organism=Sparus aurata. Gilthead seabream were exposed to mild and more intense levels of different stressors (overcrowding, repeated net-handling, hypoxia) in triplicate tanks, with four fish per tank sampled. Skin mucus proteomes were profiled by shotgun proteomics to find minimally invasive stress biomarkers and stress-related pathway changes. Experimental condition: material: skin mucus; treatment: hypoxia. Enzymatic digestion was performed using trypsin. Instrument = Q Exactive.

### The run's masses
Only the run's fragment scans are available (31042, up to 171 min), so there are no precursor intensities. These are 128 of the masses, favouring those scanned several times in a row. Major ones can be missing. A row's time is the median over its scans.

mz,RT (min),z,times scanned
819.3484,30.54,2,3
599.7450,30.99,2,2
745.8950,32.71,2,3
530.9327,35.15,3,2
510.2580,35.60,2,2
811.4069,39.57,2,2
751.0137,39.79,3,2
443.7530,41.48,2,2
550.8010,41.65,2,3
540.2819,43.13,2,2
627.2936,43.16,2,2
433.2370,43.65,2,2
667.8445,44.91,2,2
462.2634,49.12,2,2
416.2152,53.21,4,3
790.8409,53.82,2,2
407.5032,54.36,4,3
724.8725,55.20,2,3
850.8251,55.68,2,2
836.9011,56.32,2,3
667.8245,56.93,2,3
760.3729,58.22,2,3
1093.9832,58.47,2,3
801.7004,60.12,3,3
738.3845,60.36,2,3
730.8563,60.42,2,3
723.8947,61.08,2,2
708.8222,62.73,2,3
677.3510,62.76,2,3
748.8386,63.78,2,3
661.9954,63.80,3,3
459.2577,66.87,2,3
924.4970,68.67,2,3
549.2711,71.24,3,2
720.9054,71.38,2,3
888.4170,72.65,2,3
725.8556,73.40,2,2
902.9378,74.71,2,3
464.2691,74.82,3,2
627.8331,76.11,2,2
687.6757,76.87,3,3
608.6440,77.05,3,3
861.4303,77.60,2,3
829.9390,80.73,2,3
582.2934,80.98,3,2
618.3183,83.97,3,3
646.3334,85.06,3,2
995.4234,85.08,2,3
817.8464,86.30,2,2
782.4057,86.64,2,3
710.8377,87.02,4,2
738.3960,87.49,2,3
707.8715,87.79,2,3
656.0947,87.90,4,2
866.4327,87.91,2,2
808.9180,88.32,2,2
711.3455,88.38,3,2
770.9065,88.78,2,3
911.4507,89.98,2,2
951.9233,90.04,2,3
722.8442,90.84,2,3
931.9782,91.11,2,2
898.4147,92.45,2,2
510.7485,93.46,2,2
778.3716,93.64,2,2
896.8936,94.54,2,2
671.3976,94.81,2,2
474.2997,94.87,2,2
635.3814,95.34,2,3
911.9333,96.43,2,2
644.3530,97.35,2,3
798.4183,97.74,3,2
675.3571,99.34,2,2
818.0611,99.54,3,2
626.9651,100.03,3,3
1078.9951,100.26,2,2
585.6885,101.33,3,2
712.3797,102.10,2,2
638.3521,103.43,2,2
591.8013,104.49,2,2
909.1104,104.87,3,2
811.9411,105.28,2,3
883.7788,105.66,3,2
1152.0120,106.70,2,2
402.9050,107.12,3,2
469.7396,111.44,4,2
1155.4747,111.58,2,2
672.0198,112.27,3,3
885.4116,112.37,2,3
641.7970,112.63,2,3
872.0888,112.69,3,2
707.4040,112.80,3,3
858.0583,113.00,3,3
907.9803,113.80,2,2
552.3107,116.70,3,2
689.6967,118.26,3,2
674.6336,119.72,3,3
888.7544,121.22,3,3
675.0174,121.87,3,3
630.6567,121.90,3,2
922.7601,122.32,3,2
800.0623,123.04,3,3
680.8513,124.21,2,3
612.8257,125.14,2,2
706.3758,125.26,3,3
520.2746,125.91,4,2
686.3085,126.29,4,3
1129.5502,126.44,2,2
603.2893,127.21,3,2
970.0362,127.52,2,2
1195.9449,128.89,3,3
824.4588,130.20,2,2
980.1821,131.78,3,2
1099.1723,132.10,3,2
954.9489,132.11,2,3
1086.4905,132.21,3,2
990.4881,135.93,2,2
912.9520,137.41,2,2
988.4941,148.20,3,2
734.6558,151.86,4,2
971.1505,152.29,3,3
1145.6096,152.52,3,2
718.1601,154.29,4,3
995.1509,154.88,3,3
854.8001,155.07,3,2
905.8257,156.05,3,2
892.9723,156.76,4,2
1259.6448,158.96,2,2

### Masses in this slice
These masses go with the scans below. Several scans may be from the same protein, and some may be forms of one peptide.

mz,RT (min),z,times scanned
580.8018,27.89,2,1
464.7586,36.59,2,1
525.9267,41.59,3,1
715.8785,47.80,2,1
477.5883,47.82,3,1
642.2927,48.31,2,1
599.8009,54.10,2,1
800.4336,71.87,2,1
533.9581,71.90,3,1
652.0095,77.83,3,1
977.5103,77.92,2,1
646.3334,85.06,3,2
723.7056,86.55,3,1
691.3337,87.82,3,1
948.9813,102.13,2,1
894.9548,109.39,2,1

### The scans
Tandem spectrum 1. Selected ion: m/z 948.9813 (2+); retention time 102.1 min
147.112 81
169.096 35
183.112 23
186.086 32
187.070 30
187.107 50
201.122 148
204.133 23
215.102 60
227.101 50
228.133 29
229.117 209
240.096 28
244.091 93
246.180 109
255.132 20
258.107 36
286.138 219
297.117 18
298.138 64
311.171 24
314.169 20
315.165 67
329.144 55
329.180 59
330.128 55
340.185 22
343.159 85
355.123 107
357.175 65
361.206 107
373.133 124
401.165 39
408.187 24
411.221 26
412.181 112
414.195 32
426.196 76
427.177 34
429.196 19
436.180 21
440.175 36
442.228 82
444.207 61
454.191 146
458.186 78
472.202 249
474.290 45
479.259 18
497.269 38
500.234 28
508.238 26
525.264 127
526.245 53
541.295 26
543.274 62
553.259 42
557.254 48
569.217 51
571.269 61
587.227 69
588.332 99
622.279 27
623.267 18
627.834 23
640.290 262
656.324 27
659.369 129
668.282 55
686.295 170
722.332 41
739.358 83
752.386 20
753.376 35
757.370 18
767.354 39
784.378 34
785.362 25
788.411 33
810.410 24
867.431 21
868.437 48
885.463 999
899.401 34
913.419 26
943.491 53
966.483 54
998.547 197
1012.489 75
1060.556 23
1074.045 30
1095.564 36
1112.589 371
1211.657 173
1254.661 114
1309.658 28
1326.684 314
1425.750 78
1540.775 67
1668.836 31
Likeliest peptide: VEGADVDVNLPEANIDVK
Estimated confidence: firm
Peak labels:
- 147.112: y1
- 186.086: internal AN
- 187.070: internal EG
- 187.107: internal DV-CO
- 201.122: a2
- 215.102: internal DV
- 227.101: internal PE
- 228.133: internal NL
- 229.117: b2
- 240.096: internal EGA-H2O
- 244.091: internal GAD
- 246.180: y2
- 258.107: internal EGA
- 286.138: b3
- 298.138: internal PEA
- 314.169: internal VDV
- 329.144: internal DVN
- 329.180: a4
- 330.128: internal DVD
- 340.185: internal LPE
- 343.159: internal NID
- 357.175: b4
- 361.206: y3
- 373.133: internal EGAD
- 401.165: internal ADVD
- 411.221: internal LPEA
- 412.181: internal PEAN
- 414.195: internal ANID
- 429.196: internal DVDV
- 442.228: internal DVNL
- 444.207: a5
- 454.191: b5-H2O
- 472.202: b5
- 474.290: y4
- 525.264: internal PEANI
- 543.274: a6
- 553.259: b6-H2O
- 571.269: b6
- 588.332: y5
- 640.290: internal PEANID
- 659.369: y6
- 668.282: b7-H2O
- 686.295: b7
- 757.370: a8
- 767.354: b8-H2O
- 785.362: b8
- 788.411: y7
- 868.437: y8-NH3
- 885.463: y8
- 899.401: b9
- 998.547: y9
- 1012.489: b10
- 1095.564: y10-NH3
- 1112.589: y10
- 1211.657: y11
- 1309.658: y12-NH3
- 1326.684: y12
- 1425.750: y13
- 1540.775: y14
- 1668.836: y16

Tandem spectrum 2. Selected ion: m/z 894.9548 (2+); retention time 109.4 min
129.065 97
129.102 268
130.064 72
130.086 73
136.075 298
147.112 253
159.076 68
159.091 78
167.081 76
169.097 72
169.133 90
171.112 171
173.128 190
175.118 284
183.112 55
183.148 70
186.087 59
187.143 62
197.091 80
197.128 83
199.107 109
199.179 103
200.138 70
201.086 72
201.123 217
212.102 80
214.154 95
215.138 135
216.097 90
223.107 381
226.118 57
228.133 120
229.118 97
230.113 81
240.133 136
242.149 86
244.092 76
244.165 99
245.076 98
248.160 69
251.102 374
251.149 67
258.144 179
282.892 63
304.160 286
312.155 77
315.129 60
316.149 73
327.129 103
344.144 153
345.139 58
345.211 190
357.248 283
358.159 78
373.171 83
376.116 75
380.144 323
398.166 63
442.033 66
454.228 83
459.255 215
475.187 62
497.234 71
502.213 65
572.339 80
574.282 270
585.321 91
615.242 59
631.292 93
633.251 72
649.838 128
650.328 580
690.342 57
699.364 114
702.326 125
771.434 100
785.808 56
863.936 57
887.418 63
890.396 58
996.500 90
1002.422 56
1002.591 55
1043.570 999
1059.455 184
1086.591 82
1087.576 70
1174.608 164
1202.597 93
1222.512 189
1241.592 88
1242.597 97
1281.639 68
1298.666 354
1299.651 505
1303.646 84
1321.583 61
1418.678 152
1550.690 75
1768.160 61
Likeliest peptide: IGSLDEMPSSSLLNPTK
Estimated confidence: firm
Peak labels:
- 129.102: y1-H2O
- 130.086: y1-NH3
- 147.112: y1
- 171.112: b2
- 240.133: b3-H2O
- 248.160: y2
- 258.144: b3
- 316.149: internal SLD
- 345.211: y3
- 358.159: internal LDE
- 373.171: internal GSLD
- 376.116: internal DEM
- 459.255: y4
- 572.339: y5
- 585.321: internal PSSSLL
- 1043.570: y10
- 1174.608: y11
- 1303.646: y12
- 1418.678: y13

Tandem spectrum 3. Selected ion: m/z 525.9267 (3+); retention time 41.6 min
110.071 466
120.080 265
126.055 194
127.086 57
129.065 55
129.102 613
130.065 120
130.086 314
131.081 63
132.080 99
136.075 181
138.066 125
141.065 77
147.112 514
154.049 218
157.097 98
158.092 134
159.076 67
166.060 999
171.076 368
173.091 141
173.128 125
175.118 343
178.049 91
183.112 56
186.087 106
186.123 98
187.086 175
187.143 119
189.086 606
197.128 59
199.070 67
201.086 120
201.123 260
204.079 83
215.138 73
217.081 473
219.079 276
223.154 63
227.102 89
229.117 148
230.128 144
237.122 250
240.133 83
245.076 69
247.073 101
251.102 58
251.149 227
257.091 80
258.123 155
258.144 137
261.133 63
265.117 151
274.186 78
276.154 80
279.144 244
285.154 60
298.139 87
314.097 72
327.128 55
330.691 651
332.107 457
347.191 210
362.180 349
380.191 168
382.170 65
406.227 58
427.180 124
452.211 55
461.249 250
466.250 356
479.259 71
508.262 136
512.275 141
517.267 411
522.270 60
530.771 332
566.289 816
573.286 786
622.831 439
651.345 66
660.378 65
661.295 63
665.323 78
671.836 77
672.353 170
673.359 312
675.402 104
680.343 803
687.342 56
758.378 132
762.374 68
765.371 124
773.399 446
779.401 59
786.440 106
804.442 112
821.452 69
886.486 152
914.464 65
Likeliest peptide: SEDLAEGVDVRTER
Estimated confidence: firm
Peak labels:
- 158.092: y1-NH3
- 175.118: y1
- 189.086: a2
- 199.070: b2-H2O
- 217.081: b2
- 314.097: b3-H2O
- 330.691: y5^2
- 332.107: b3
- 427.180: b4-H2O
- 466.250: y8^2
- 530.771: y9^2
- 566.289: y10^2
- 622.831: y11^2
- 660.378: y5
- 671.836: y12-NH3^2
- 680.343: y12^2
- 758.378: y6-NH3
- 914.464: y8-NH3

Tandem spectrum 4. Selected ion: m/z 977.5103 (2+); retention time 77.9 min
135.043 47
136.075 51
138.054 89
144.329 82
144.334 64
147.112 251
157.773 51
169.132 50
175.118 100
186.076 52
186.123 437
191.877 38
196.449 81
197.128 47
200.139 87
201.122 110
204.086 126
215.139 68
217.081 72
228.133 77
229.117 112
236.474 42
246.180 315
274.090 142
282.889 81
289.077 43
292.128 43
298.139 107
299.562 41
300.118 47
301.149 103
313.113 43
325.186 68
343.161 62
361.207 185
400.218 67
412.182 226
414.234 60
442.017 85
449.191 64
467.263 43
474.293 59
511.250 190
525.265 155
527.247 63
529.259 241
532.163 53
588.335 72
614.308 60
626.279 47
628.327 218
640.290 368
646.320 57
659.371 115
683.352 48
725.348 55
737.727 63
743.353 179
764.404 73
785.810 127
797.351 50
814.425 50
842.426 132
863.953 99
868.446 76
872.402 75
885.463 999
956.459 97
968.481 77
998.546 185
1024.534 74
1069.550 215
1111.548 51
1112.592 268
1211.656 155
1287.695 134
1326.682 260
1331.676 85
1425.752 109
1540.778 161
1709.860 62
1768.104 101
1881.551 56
Likeliest peptide: VEGKDVDVNLPEANIDVK
Estimated confidence: firm
Peak labels:
- 147.112: y1
- 186.123: internal GK
- 200.139: internal NL-CO
- 201.122: a2
- 228.133: internal NL
- 229.117: b2
- 246.180: y2
- 298.139: internal PEA
- 301.149: internal GKD
- 325.186: internal NLP
- 343.161: internal NID
- 361.207: y3
- 400.218: internal GKDV
- 412.182: internal PEAN
- 414.234: b4
- 474.293: y4
- 511.250: b5-H2O
- 525.265: internal PEANI
- 529.259: b5
- 588.335: y5
- 628.327: b6
- 640.290: internal PEANID
- 659.371: y6
- 725.348: b7-H2O
- 743.353: b7
- 814.425: a8
- 842.426: b8
- 885.463: y8
- 956.459: b9
- 998.546: y9
- 1069.550: b10
- 1112.592: y10
- 1211.656: y11
- 1326.682: y12
- 1425.752: y13
- 1540.778: y14

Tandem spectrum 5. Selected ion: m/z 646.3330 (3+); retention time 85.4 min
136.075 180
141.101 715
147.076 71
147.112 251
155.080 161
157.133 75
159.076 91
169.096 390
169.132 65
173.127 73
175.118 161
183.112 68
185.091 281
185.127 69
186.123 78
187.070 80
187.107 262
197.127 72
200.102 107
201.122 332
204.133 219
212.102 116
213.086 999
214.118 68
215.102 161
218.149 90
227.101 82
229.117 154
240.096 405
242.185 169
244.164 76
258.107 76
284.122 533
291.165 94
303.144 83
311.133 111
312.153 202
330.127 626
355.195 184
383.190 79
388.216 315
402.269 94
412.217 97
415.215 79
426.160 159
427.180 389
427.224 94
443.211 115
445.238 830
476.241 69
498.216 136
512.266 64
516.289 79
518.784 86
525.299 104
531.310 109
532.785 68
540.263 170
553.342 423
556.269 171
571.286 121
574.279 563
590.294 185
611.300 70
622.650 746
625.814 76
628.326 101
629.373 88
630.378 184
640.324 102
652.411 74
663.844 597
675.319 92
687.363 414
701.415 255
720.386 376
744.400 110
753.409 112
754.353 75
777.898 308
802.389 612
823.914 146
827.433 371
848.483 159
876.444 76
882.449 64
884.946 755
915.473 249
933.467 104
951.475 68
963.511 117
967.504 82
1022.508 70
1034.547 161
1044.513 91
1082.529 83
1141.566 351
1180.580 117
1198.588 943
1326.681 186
Likeliest peptide: APDVDIKGPEIDIEGPSGK
Estimated confidence: firm
Peak labels:
- 141.101: a2
- 147.112: y1
- 155.080: internal GP
- 159.076: internal EG-CO
- 169.096: b2
- 185.091: internal PS
- 186.123: y2-H2O
- 187.070: internal EG
- 187.107: y2-NH3
- 201.122: internal DI-CO
- 204.133: y2
- 213.086: internal PD
- 214.118: y5-H2O^2
- 215.102: internal DV
- 227.101: internal PE
- 229.117: internal DI
- 242.185: internal IK
- 284.122: b3
- 291.165: y3
- 312.153: internal PDV
- 330.127: internal DVD
- 355.195: a4
- 383.190: b4
- 388.216: y4
- 412.217: internal KGPE
- 427.180: internal PDVD
- 427.224: y5-H2O
- 443.211: internal DVDI
- 445.238: y5
- 498.216: b5
- 540.263: internal PDVDI
- 556.269: y6-H2O
- 571.286: y11^2
- 574.279: y6
- 611.300: b6
- 622.650: y18^3
- 625.814: b12^2
- 640.324: precursor-H2O^3
- 663.844: y13^2
- 687.363: y7
- 720.386: y14^2
- 777.898: y15^2
- 802.389: y8
- 823.914: b16^2
- 827.433: y16^2
- 876.444: b9-NH3
- 884.946: y17^2
- 915.473: y9
- 933.467: y18^2
- 1022.508: b10
- 1044.513: y10
- 1141.566: y11
- 1180.580: y12-H2O
- 1198.588: y12
- 1326.681: y13

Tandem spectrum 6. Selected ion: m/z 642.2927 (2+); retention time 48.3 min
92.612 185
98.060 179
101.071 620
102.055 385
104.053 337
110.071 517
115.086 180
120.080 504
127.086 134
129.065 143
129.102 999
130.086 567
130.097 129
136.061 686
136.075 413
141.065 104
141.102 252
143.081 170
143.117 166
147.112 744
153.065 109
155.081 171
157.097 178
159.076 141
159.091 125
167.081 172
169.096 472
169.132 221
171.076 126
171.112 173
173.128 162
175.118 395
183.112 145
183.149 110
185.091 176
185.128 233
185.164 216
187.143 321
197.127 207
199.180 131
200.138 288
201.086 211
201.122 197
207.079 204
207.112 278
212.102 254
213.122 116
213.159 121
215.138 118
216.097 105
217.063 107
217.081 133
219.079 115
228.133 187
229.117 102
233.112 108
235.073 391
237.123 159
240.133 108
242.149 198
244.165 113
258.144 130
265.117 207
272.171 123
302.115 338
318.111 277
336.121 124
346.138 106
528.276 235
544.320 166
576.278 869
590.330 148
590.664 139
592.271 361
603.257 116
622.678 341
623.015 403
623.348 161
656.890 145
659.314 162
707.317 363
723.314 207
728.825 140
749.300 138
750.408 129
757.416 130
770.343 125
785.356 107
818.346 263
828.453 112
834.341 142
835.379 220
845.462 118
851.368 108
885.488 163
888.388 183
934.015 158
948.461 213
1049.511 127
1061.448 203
Likeliest peptide: M(ox)STIQMPSGGMK
Estimated confidence: firm
Peak labels:
- 101.071: imm(Q)
- 104.053: imm(M)
- 129.102: y1-H2O
- 130.086: y1-NH3
- 147.112: y1
- 171.076: b2-CH4SO
- 207.079: a2
- 217.063: b2-H2O
- 235.073: b2
- 318.111: b3-H2O
- 336.121: b3
- 576.278: y6
- 707.317: y7
- 818.346: y8-NH3
- 835.379: y8
- 948.461: y9
- 1049.511: y10

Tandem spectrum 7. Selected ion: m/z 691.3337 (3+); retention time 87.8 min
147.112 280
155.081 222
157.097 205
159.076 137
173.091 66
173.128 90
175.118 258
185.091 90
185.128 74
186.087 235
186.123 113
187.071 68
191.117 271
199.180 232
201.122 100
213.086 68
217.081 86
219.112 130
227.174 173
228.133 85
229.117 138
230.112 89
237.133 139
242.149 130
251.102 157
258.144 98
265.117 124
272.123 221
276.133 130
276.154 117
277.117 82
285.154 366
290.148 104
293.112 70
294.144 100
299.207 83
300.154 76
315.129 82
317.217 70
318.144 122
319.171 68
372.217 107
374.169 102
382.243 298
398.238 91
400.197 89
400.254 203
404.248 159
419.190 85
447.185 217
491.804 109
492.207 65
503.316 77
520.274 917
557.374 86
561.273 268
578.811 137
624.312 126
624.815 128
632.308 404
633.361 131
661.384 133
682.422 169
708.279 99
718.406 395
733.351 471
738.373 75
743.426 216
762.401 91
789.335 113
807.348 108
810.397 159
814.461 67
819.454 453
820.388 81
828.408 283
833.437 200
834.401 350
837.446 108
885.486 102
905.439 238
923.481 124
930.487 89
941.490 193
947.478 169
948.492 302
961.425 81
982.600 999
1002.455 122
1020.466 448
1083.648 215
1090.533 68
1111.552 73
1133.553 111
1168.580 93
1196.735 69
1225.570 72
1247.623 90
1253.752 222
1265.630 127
Likeliest peptide: AFGTDSEVPGYETGGTVSGIK
Estimated confidence: firm
Peak labels:
- 147.112: y1
- 191.117: a2
- 219.112: b2
- 258.144: internal GTV
- 276.133: b3
- 299.207: y3-H2O
- 317.217: y3
- 318.144: internal PGY
- 404.248: y4
- 447.185: internal PGYE
- 492.207: b5
- 503.316: y5
- 624.312: y13-H2O^2
- 624.815: y13-H2O^2+i
- 661.384: y7
- 708.279: b7
- 718.406: y8
- 738.373: y15-H2O^2
- 789.335: b8-H2O
- 807.348: b8
- 819.454: y9
- 930.487: y10-H2O
- 948.492: y10
- 961.425: b10
- 1111.552: y11
- 1168.580: y12
- 1247.623: y13-H2O
- 1265.630: y13
Probably co-isolated: LLTQADGEIIDATTANQGSR (3+), giving y1 175.118, b2 227.174, y3 319.171, y5 561.273, y6 632.308, y7 733.351, b8 828.408, y8 834.401, y9 905.439, b9 941.490, y10 1020.466, y11 1133.553

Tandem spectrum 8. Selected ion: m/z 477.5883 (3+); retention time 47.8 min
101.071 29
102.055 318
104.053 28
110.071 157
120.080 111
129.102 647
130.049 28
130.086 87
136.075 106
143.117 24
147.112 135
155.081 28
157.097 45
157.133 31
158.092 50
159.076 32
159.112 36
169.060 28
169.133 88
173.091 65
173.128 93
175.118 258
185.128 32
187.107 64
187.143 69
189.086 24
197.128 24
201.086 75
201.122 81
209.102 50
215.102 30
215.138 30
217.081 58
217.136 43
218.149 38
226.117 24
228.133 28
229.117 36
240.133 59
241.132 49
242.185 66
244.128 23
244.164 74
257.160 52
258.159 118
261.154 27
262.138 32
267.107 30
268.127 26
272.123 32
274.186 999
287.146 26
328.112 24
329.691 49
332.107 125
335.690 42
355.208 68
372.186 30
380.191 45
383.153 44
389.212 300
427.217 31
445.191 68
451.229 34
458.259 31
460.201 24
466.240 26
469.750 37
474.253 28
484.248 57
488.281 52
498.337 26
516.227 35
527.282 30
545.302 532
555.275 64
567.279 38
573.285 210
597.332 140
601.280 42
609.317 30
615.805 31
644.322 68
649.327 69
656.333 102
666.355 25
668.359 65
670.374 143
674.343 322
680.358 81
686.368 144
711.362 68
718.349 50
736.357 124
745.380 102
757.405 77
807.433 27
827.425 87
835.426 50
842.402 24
Likeliest peptide: LKSEDLAEGVDVR
Estimated confidence: firm
Peak labels:
- 102.055: imm(E)
- 129.102: internal GV-CO
- 157.097: internal GV
- 157.133: internal LA-CO
- 158.092: y1-NH3
- 173.091: internal AE-CO
- 175.118: y1
- 185.128: internal LA
- 187.107: internal VD-CO
- 189.086: internal SE-CO
- 201.086: internal AE
- 201.122: internal DL-CO
- 215.102: internal VD
- 217.081: internal SE
- 229.117: internal DL
- 242.185: b2
- 257.160: y2-NH3
- 272.123: internal GVD
- 274.186: y2
- 287.146: b5^2
- 332.107: internal SED
- 372.186: y3-NH3
- 389.212: y3
- 445.191: internal SEDL
- 458.259: b4
- 460.201: internal KSED
- 488.281: y4
- 545.302: y5
- 555.275: b5-H2O
- 573.285: b5
- 656.333: y6-H2O
- 668.359: b6-H2O
- 674.343: y6
- 686.368: b6
- 745.380: y7
- 757.405: b7

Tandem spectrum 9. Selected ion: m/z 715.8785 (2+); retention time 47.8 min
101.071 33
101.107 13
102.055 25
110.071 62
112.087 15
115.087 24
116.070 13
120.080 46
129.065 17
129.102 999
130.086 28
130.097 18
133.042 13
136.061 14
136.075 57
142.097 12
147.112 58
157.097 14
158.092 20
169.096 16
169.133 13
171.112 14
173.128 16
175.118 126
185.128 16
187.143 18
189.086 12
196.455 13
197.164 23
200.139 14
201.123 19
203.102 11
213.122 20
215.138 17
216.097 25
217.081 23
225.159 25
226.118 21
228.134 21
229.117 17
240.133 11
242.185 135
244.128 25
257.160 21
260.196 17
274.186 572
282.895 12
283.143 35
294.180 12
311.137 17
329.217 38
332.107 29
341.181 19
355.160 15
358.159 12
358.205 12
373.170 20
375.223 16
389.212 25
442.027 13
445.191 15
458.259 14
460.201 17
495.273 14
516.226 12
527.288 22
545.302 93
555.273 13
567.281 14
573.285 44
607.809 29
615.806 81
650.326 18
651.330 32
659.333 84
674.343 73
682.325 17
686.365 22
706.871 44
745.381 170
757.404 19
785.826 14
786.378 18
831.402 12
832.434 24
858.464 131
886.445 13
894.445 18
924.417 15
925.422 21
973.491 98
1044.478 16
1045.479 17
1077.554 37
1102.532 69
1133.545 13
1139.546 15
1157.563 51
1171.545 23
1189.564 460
The same neutral mass as scan 8, in a different charge state and at about the same time. Recurring here: that scan's b6, b7, y1, y2, y3, y5, y6 and y7.
Likeliest peptide: LKSEDLAEGVDVR
Estimated confidence: firm
Peak labels:
- 101.107: imm(K)
- 102.055: imm(E)
- 112.087: imm(R-NH3)
- 129.102: internal GV-CO
- 157.097: internal GV
- 158.092: y1-NH3
- 175.118: y1
- 185.128: internal LA
- 189.086: internal SE-CO
- 201.123: internal DL-CO
- 217.081: internal SE
- 225.159: b2-NH3
- 229.117: internal DL
- 242.185: b2
- 257.160: y2-NH3
- 274.186: y2
- 329.217: b3
- 332.107: internal SED
- 358.159: internal EDL
- 389.212: y3
- 445.191: internal SEDL
- 458.259: b4
- 460.201: internal KSED
- 527.288: y5-H2O
- 545.302: y5
- 555.273: b5-H2O
- 573.285: b5
- 650.326: y12-H2O^2
- 659.333: y12^2
- 674.343: y6
- 686.365: b6
- 706.871: precursor-H2O^2
- 745.381: y7
- 757.404: b7
- 858.464: y8
- 886.445: b8
- 973.491: y9
- 1102.532: y10
- 1139.546: b11-H2O
- 1157.563: b11
- 1171.545: y11-H2O
- 1189.564: y11

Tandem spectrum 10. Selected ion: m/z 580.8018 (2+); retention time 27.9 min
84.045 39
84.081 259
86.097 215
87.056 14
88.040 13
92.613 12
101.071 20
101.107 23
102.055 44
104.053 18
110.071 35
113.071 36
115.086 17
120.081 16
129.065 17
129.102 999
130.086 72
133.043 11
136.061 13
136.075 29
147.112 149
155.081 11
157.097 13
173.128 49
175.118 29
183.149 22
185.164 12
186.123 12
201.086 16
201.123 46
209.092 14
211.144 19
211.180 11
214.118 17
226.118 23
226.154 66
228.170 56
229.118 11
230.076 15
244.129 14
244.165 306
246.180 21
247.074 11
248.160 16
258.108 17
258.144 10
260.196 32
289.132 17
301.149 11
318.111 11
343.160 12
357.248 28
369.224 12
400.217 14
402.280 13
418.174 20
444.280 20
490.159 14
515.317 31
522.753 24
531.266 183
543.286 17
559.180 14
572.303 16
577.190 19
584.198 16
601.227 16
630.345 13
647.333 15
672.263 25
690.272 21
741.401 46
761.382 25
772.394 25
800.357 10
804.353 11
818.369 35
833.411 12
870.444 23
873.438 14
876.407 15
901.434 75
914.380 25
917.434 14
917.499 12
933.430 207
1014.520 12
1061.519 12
Likeliest peptide: VKGDMDASLPK
Estimated confidence: firm
Peak labels:
- 84.081: imm(K-NH3)
- 86.097: imm(L/I)
- 88.040: imm(D)
- 101.107: imm(K)
- 104.053: imm(M)
- 129.102: y1-H2O
- 130.086: y1-NH3
- 147.112: y1
- 211.144: b2-NH3
- 226.154: y2-H2O
- 228.170: b2
- 244.165: y2
- 301.149: internal KGD
- 318.111: internal MDA
- 357.248: y3
- 400.217: b4
- 444.280: y4
- 515.317: y5
- 522.753: y10-NH3^2
- 630.345: y6
- 761.382: y7
- 804.353: b8
- 876.407: y8
- 917.434: b9
- 933.430: y9
- 1061.519: y10

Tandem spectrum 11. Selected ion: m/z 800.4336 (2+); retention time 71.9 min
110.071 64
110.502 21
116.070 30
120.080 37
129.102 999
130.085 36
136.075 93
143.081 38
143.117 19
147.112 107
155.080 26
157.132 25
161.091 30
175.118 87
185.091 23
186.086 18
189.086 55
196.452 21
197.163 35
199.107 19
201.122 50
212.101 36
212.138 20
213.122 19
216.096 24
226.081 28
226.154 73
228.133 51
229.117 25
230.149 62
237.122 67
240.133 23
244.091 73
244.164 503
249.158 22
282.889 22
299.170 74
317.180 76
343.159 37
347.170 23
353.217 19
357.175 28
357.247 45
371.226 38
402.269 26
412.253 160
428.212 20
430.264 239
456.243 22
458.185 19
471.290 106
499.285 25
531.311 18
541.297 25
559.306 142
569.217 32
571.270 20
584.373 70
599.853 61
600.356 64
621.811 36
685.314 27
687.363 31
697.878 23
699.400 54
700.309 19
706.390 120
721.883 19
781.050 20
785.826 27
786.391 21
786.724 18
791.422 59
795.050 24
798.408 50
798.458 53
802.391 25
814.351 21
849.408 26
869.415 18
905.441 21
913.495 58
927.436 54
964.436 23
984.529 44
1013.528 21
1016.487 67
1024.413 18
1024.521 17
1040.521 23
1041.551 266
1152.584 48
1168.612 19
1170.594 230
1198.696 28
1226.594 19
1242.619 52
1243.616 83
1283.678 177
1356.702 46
Likeliest peptide: STKLEGADVDINLPK
Estimated confidence: firm
Peak labels:
- 129.102: y1-H2O
- 130.085: y1-NH3
- 147.112: y1
- 161.091: a2
- 189.086: b2
- 201.122: internal DI-CO
- 212.138: internal TK-H2O
- 226.154: y2-H2O
- 228.133: internal IN
- 229.117: internal DI
- 230.149: internal TK
- 244.091: internal GAD
- 244.164: y2
- 299.170: b3-H2O
- 317.180: b3
- 343.159: internal DIN
- 353.217: internal KLE-H2O
- 357.247: y3
- 371.226: internal KLE
- 402.269: a4
- 412.253: b4-H2O
- 430.264: b4
- 456.243: internal DINL
- 471.290: y4
- 531.311: a5
- 541.297: b5-H2O
- 559.306: b5
- 584.373: y5
- 687.363: b7
- 697.878: y13-NH3^2
- 699.400: y6
- 706.390: y13^2
- 791.422: precursor-H2O^2
- 802.391: b8
- 913.495: y8
- 984.529: y9
- 1016.487: b10
- 1024.521: y10-NH3
- 1041.551: y10
- 1152.584: y11-H2O
- 1170.594: y11
- 1226.594: b12-NH3
- 1243.616: b12
- 1283.678: y12
- 1356.702: b13

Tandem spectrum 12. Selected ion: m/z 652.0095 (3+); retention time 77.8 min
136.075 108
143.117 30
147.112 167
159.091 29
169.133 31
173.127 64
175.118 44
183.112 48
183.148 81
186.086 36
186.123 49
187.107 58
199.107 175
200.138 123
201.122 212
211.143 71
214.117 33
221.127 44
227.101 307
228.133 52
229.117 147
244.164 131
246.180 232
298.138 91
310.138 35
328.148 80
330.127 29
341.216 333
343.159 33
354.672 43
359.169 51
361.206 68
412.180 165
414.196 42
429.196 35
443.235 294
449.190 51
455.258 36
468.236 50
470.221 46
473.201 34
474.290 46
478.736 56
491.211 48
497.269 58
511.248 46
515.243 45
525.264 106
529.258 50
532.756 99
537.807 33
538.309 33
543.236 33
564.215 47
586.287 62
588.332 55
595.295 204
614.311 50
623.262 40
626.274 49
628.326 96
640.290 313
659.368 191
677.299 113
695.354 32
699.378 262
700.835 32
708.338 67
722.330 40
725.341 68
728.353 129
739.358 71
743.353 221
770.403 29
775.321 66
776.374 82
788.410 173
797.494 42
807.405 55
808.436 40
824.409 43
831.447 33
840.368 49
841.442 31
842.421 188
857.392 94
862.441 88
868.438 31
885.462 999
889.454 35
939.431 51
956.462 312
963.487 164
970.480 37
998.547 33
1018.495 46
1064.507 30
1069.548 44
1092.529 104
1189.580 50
The same neutral mass as scan 4, at another charge and at about the same time. Shared peaks include scan 4's y1, y2, y3, y4, y5, y6, y8 and y9.
Likeliest peptide: VEGKDVDVNLPEANIDVK
Estimated confidence: firm
Peak labels:
- 147.112: y1
- 183.148: internal LP-CO
- 186.086: internal AN
- 186.123: internal GK
- 199.107: b4-NH3^2
- 200.138: internal NL-CO
- 201.122: a2
- 211.143: internal LP
- 214.117: internal VN
- 227.101: internal PE
- 228.133: internal NL
- 229.117: b2
- 246.180: y2
- 298.138: internal PEA
- 330.127: internal DVD
- 343.159: internal NID
- 361.206: y3
- 412.180: internal PEAN
- 414.196: internal ANID
- 429.196: internal DVDV
- 443.235: y8^2
- 470.221: b9-NH3^2
- 474.290: y4
- 478.736: b9^2
- 511.248: b5-H2O
- 525.264: internal PEANI
- 529.258: b5
- 588.332: y5
- 628.326: b6
- 640.290: internal PEANID
- 659.368: y6
- 725.341: b7-H2O
- 743.353: b7
- 770.403: y7-H2O
- 788.410: y7
- 824.409: b8-H2O
- 842.421: b8
- 868.438: y8-NH3
- 885.462: y8
- 939.431: b9-NH3
- 956.462: b9
- 998.547: y9
- 1069.548: b10

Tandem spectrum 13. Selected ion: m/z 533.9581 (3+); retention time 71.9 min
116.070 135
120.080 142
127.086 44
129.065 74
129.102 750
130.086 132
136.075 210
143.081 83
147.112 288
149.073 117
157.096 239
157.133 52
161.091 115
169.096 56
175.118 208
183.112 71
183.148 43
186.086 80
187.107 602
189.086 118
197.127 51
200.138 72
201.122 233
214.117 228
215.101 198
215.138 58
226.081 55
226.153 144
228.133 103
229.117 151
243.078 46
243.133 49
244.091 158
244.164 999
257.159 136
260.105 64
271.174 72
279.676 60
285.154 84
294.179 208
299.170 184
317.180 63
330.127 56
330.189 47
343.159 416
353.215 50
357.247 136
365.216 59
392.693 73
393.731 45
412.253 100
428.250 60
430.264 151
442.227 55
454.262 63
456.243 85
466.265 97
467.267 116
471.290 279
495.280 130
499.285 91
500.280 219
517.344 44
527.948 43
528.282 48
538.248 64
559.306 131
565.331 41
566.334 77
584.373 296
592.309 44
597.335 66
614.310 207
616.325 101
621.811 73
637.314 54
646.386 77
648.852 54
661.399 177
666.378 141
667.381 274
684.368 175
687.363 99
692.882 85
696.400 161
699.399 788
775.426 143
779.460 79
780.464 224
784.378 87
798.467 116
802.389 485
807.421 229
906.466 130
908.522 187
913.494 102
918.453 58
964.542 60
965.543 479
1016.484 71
The same neutral mass as scan 11, in a different charge state and at about the same time. The peaks in common include scan 11's b10, y1, y2, y3, y4, y5, y6 and y8.
Likeliest peptide: STKLEGADVDINLPK
Estimated confidence: firm
Peak labels:
- 129.102: y1-H2O
- 130.086: y1-NH3
- 147.112: y1
- 161.091: a2
- 189.086: b2
- 226.153: y2-H2O
- 244.091: internal GAD
- 244.164: y2
- 299.170: b3-H2O
- 317.180: b3
- 330.127: internal DVD
- 343.159: internal DIN
- 357.247: y3
- 392.693: b8-H2O^2
- 412.253: b4-H2O
- 428.250: internal KLEG
- 430.264: b4
- 442.227: b9-H2O^2
- 454.262: y4-NH3
- 456.243: internal DINL
- 471.290: y4
- 527.948: precursor-H2O^3
- 528.282: precursor-NH3^3
- 559.306: b5
- 584.373: y5
- 616.325: b6
- 687.363: b7
- 699.399: y6
- 780.464: y7-H2O
- 784.378: b8-H2O
- 798.467: y7
- 802.389: b8
- 913.494: y8
- 1016.484: b10

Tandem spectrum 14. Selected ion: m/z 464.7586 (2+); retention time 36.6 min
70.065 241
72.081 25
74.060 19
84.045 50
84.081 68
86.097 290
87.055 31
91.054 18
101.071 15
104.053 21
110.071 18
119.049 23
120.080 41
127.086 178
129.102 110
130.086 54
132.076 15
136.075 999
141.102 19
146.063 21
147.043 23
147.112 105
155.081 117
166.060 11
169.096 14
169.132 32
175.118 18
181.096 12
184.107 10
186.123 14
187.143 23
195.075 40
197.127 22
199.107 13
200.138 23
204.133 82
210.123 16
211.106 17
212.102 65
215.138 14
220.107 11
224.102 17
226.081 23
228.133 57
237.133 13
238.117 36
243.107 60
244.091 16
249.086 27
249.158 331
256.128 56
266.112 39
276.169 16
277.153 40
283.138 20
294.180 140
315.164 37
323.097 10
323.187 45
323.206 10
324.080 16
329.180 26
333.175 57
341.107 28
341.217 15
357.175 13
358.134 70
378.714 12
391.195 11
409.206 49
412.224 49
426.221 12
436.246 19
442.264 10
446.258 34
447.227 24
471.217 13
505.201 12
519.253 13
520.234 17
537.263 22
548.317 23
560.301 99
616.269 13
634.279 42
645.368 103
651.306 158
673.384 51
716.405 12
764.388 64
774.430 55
Likeliest peptide: GPTINIEGK
Estimated confidence: firm
Peak labels:
- 70.065: imm(P)
- 74.060: imm(T)
- 84.045: imm(E-H2O)
- 84.081: imm(K-NH3)
- 86.097: imm(L/I)
- 87.055: imm(N)
- 127.086: a2
- 129.102: y1-H2O
- 130.086: y1-NH3
- 147.112: y1
- 155.081: b2
- 186.123: y2-H2O
- 204.133: y2
- 228.133: a3
- 238.117: b3-H2O
- 256.128: b3
- 315.164: y3-H2O
- 329.180: internal TIN
- 333.175: y3
- 341.217: internal INI
- 357.175: internal NIE
- 378.714: y7-H2O^2
- 436.246: y8^2
- 442.264: internal TINI
- 446.258: y4
- 560.301: y5
- 673.384: y6
- 764.388: b8-H2O
- 774.430: y7
Probably co-isolated: YLNQDFK (2+), giving b2 277.153, y2 294.180, b3 391.195, y3 409.206, b4 519.253, y4 537.263, b5 634.279, y5 651.306

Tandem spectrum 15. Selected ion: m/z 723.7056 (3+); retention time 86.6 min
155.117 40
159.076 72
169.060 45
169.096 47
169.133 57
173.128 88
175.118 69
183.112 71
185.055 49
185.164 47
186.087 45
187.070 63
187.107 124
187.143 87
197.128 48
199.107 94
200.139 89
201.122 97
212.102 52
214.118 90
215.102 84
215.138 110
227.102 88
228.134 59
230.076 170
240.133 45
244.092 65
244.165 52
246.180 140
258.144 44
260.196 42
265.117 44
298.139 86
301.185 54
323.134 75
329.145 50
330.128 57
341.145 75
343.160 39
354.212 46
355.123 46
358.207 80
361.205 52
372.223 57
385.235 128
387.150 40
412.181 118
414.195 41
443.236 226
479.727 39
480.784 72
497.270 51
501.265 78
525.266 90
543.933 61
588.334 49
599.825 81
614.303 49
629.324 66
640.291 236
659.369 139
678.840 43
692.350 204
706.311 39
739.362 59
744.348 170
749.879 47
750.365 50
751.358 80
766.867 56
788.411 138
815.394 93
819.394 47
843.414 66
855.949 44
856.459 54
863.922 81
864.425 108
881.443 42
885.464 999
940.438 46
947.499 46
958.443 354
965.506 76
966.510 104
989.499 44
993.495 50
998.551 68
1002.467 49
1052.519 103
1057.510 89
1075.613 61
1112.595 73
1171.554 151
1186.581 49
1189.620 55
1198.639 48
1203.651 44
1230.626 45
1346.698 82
Compared with scan 1, the neutral mass is about 272.15 Da heavier. Recurring here: that scan's y2, y3, y5, y6, y7, y8, y9 and y10. Moved by the same mass: that scan's b2 to 501.265 (b5 here), b4 to 629.324 (b7 here), b5 to 744.348 (b8 here), b6 to 843.414 (b9 here), b7 to 958.443 (b10 here).
Likeliest peptide: GSKVEGADVDVNLPEANIDVK
Estimated confidence: firm
Peak labels:
- 244.092: internal GAD
- 246.180: y2
- 298.139: internal PEA
- 329.145: internal DVN
- 330.128: internal DVD
- 343.160: internal NID
- 354.212: b4-H2O
- 361.205: y3
- 372.223: b4
- 412.181: internal PEAN
- 414.195: internal ANID
- 443.236: y8^2
- 479.727: b10^2
- 501.265: b5
- 525.266: internal PEANI
- 588.334: y5
- 629.324: b7
- 640.291: internal PEANID
- 659.369: y6
- 744.348: b8
- 788.411: y7
- 843.414: b9
- 885.464: y8
- 940.438: b10-H2O
- 958.443: b10
- 998.551: y9
- 1057.510: b11
- 1112.595: y10
- 1171.554: b12

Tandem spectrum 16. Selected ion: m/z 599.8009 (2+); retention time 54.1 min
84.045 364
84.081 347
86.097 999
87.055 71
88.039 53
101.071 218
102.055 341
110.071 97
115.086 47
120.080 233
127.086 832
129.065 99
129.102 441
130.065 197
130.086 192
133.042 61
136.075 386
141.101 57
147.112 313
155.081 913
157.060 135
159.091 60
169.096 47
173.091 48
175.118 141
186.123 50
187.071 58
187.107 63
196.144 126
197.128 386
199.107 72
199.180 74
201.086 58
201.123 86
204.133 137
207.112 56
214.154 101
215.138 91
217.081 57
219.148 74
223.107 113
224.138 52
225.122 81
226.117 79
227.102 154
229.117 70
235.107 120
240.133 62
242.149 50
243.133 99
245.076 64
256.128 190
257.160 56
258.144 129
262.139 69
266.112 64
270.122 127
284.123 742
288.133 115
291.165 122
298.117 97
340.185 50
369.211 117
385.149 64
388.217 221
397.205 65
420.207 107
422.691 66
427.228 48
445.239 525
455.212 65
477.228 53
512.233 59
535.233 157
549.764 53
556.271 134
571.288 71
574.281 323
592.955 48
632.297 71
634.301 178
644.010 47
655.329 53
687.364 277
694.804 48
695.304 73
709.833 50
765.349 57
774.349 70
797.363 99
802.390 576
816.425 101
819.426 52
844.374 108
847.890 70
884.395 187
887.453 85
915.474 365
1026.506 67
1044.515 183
Likeliest peptide: GPEIDIEGPSGK
Estimated confidence: tentative
Also possible: GPELDIEGPSGK, tentative
Peak labels, assuming the first:
- 84.045: imm(E-H2O)
- 84.081: imm(K-NH3)
- 86.097: imm(L/I)
- 88.039: imm(D)
- 102.055: imm(E)
- 127.086: a2
- 129.102: y1-H2O
- 130.086: y1-NH3
- 147.112: y1
- 155.081: b2
- 186.123: y2-H2O
- 187.071: internal EG
- 187.107: y2-NH3
- 199.107: internal PE-CO
- 201.123: internal ID-CO
- 204.133: y2
- 215.138: internal EI-CO
- 225.122: internal EI-H2O
- 227.102: internal PE
- 229.117: internal ID
- 243.133: internal EI
- 256.128: a3
- 266.112: b3-H2O
- 284.123: b3
- 291.165: y3
- 340.185: internal PEI
- 369.211: a4
- 388.217: y4
- 397.205: b4
- 427.228: y5-H2O
- 445.239: y5
- 455.212: internal PEID
- 512.233: b5
- 556.271: y6-H2O
- 571.288: y11^2
- 574.281: y6
- 687.364: y7
- 802.390: y8
- 915.474: y9
- 1026.506: y10-H2O
- 1044.515: y10
Probably co-isolated: EWSYVDSADK (2+), giving y2 262.139, y4 420.207, y5 535.233, y6 634.301, y7 797.363, y8 884.395

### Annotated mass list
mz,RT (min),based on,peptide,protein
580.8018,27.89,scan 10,VKGDMDASLPK,AHNAK
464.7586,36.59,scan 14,GPTINIEGK,AHNAK
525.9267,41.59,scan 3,SEDLAEGVDVRTER,AHNAK
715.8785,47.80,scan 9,LKSEDLAEGVDVR,AHNAK
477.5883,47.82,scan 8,LKSEDLAEGVDVR,AHNAK
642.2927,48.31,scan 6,M(ox)STIQMPSGGMK,AHNAK
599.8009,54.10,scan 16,GPEIDIEGPSGK (I or L uncertain),AHNAK
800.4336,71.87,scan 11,STKLEGADVDINLPK,AHNAK
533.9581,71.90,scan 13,STKLEGADVDINLPK,AHNAK
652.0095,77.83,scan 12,VEGKDVDVNLPEANIDVK,AHNAK
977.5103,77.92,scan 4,VEGKDVDVNLPEANIDVK,AHNAK
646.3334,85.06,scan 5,APDVDIKGPEIDIEGPSGK,AHNAK
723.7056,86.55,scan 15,GSKVEGADVDVNLPEANIDVK,AHNAK
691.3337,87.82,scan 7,AFGTDSEVPGYETGGTVSGIK,AHNAK
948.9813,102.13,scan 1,VEGADVDVNLPEANIDVK,AHNAK
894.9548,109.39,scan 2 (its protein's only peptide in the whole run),IGSLDEMPSSSLLNPTK,thrap3b (rests on one peptide)

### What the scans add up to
- Scans 1, 3, 4, 5, 6, 7, 8, 9, 10, 11, 12, 13, 14, 15 and 16: 12 peptides of AHNAK nucleoprotein (AHNAK, A0A671VWS5). These scans cover residues 79-94, 385-417, 541-549, 877-891, 997-1014, 1116-1152, 1182-1192 and 1398-1418 of its 6582 residues.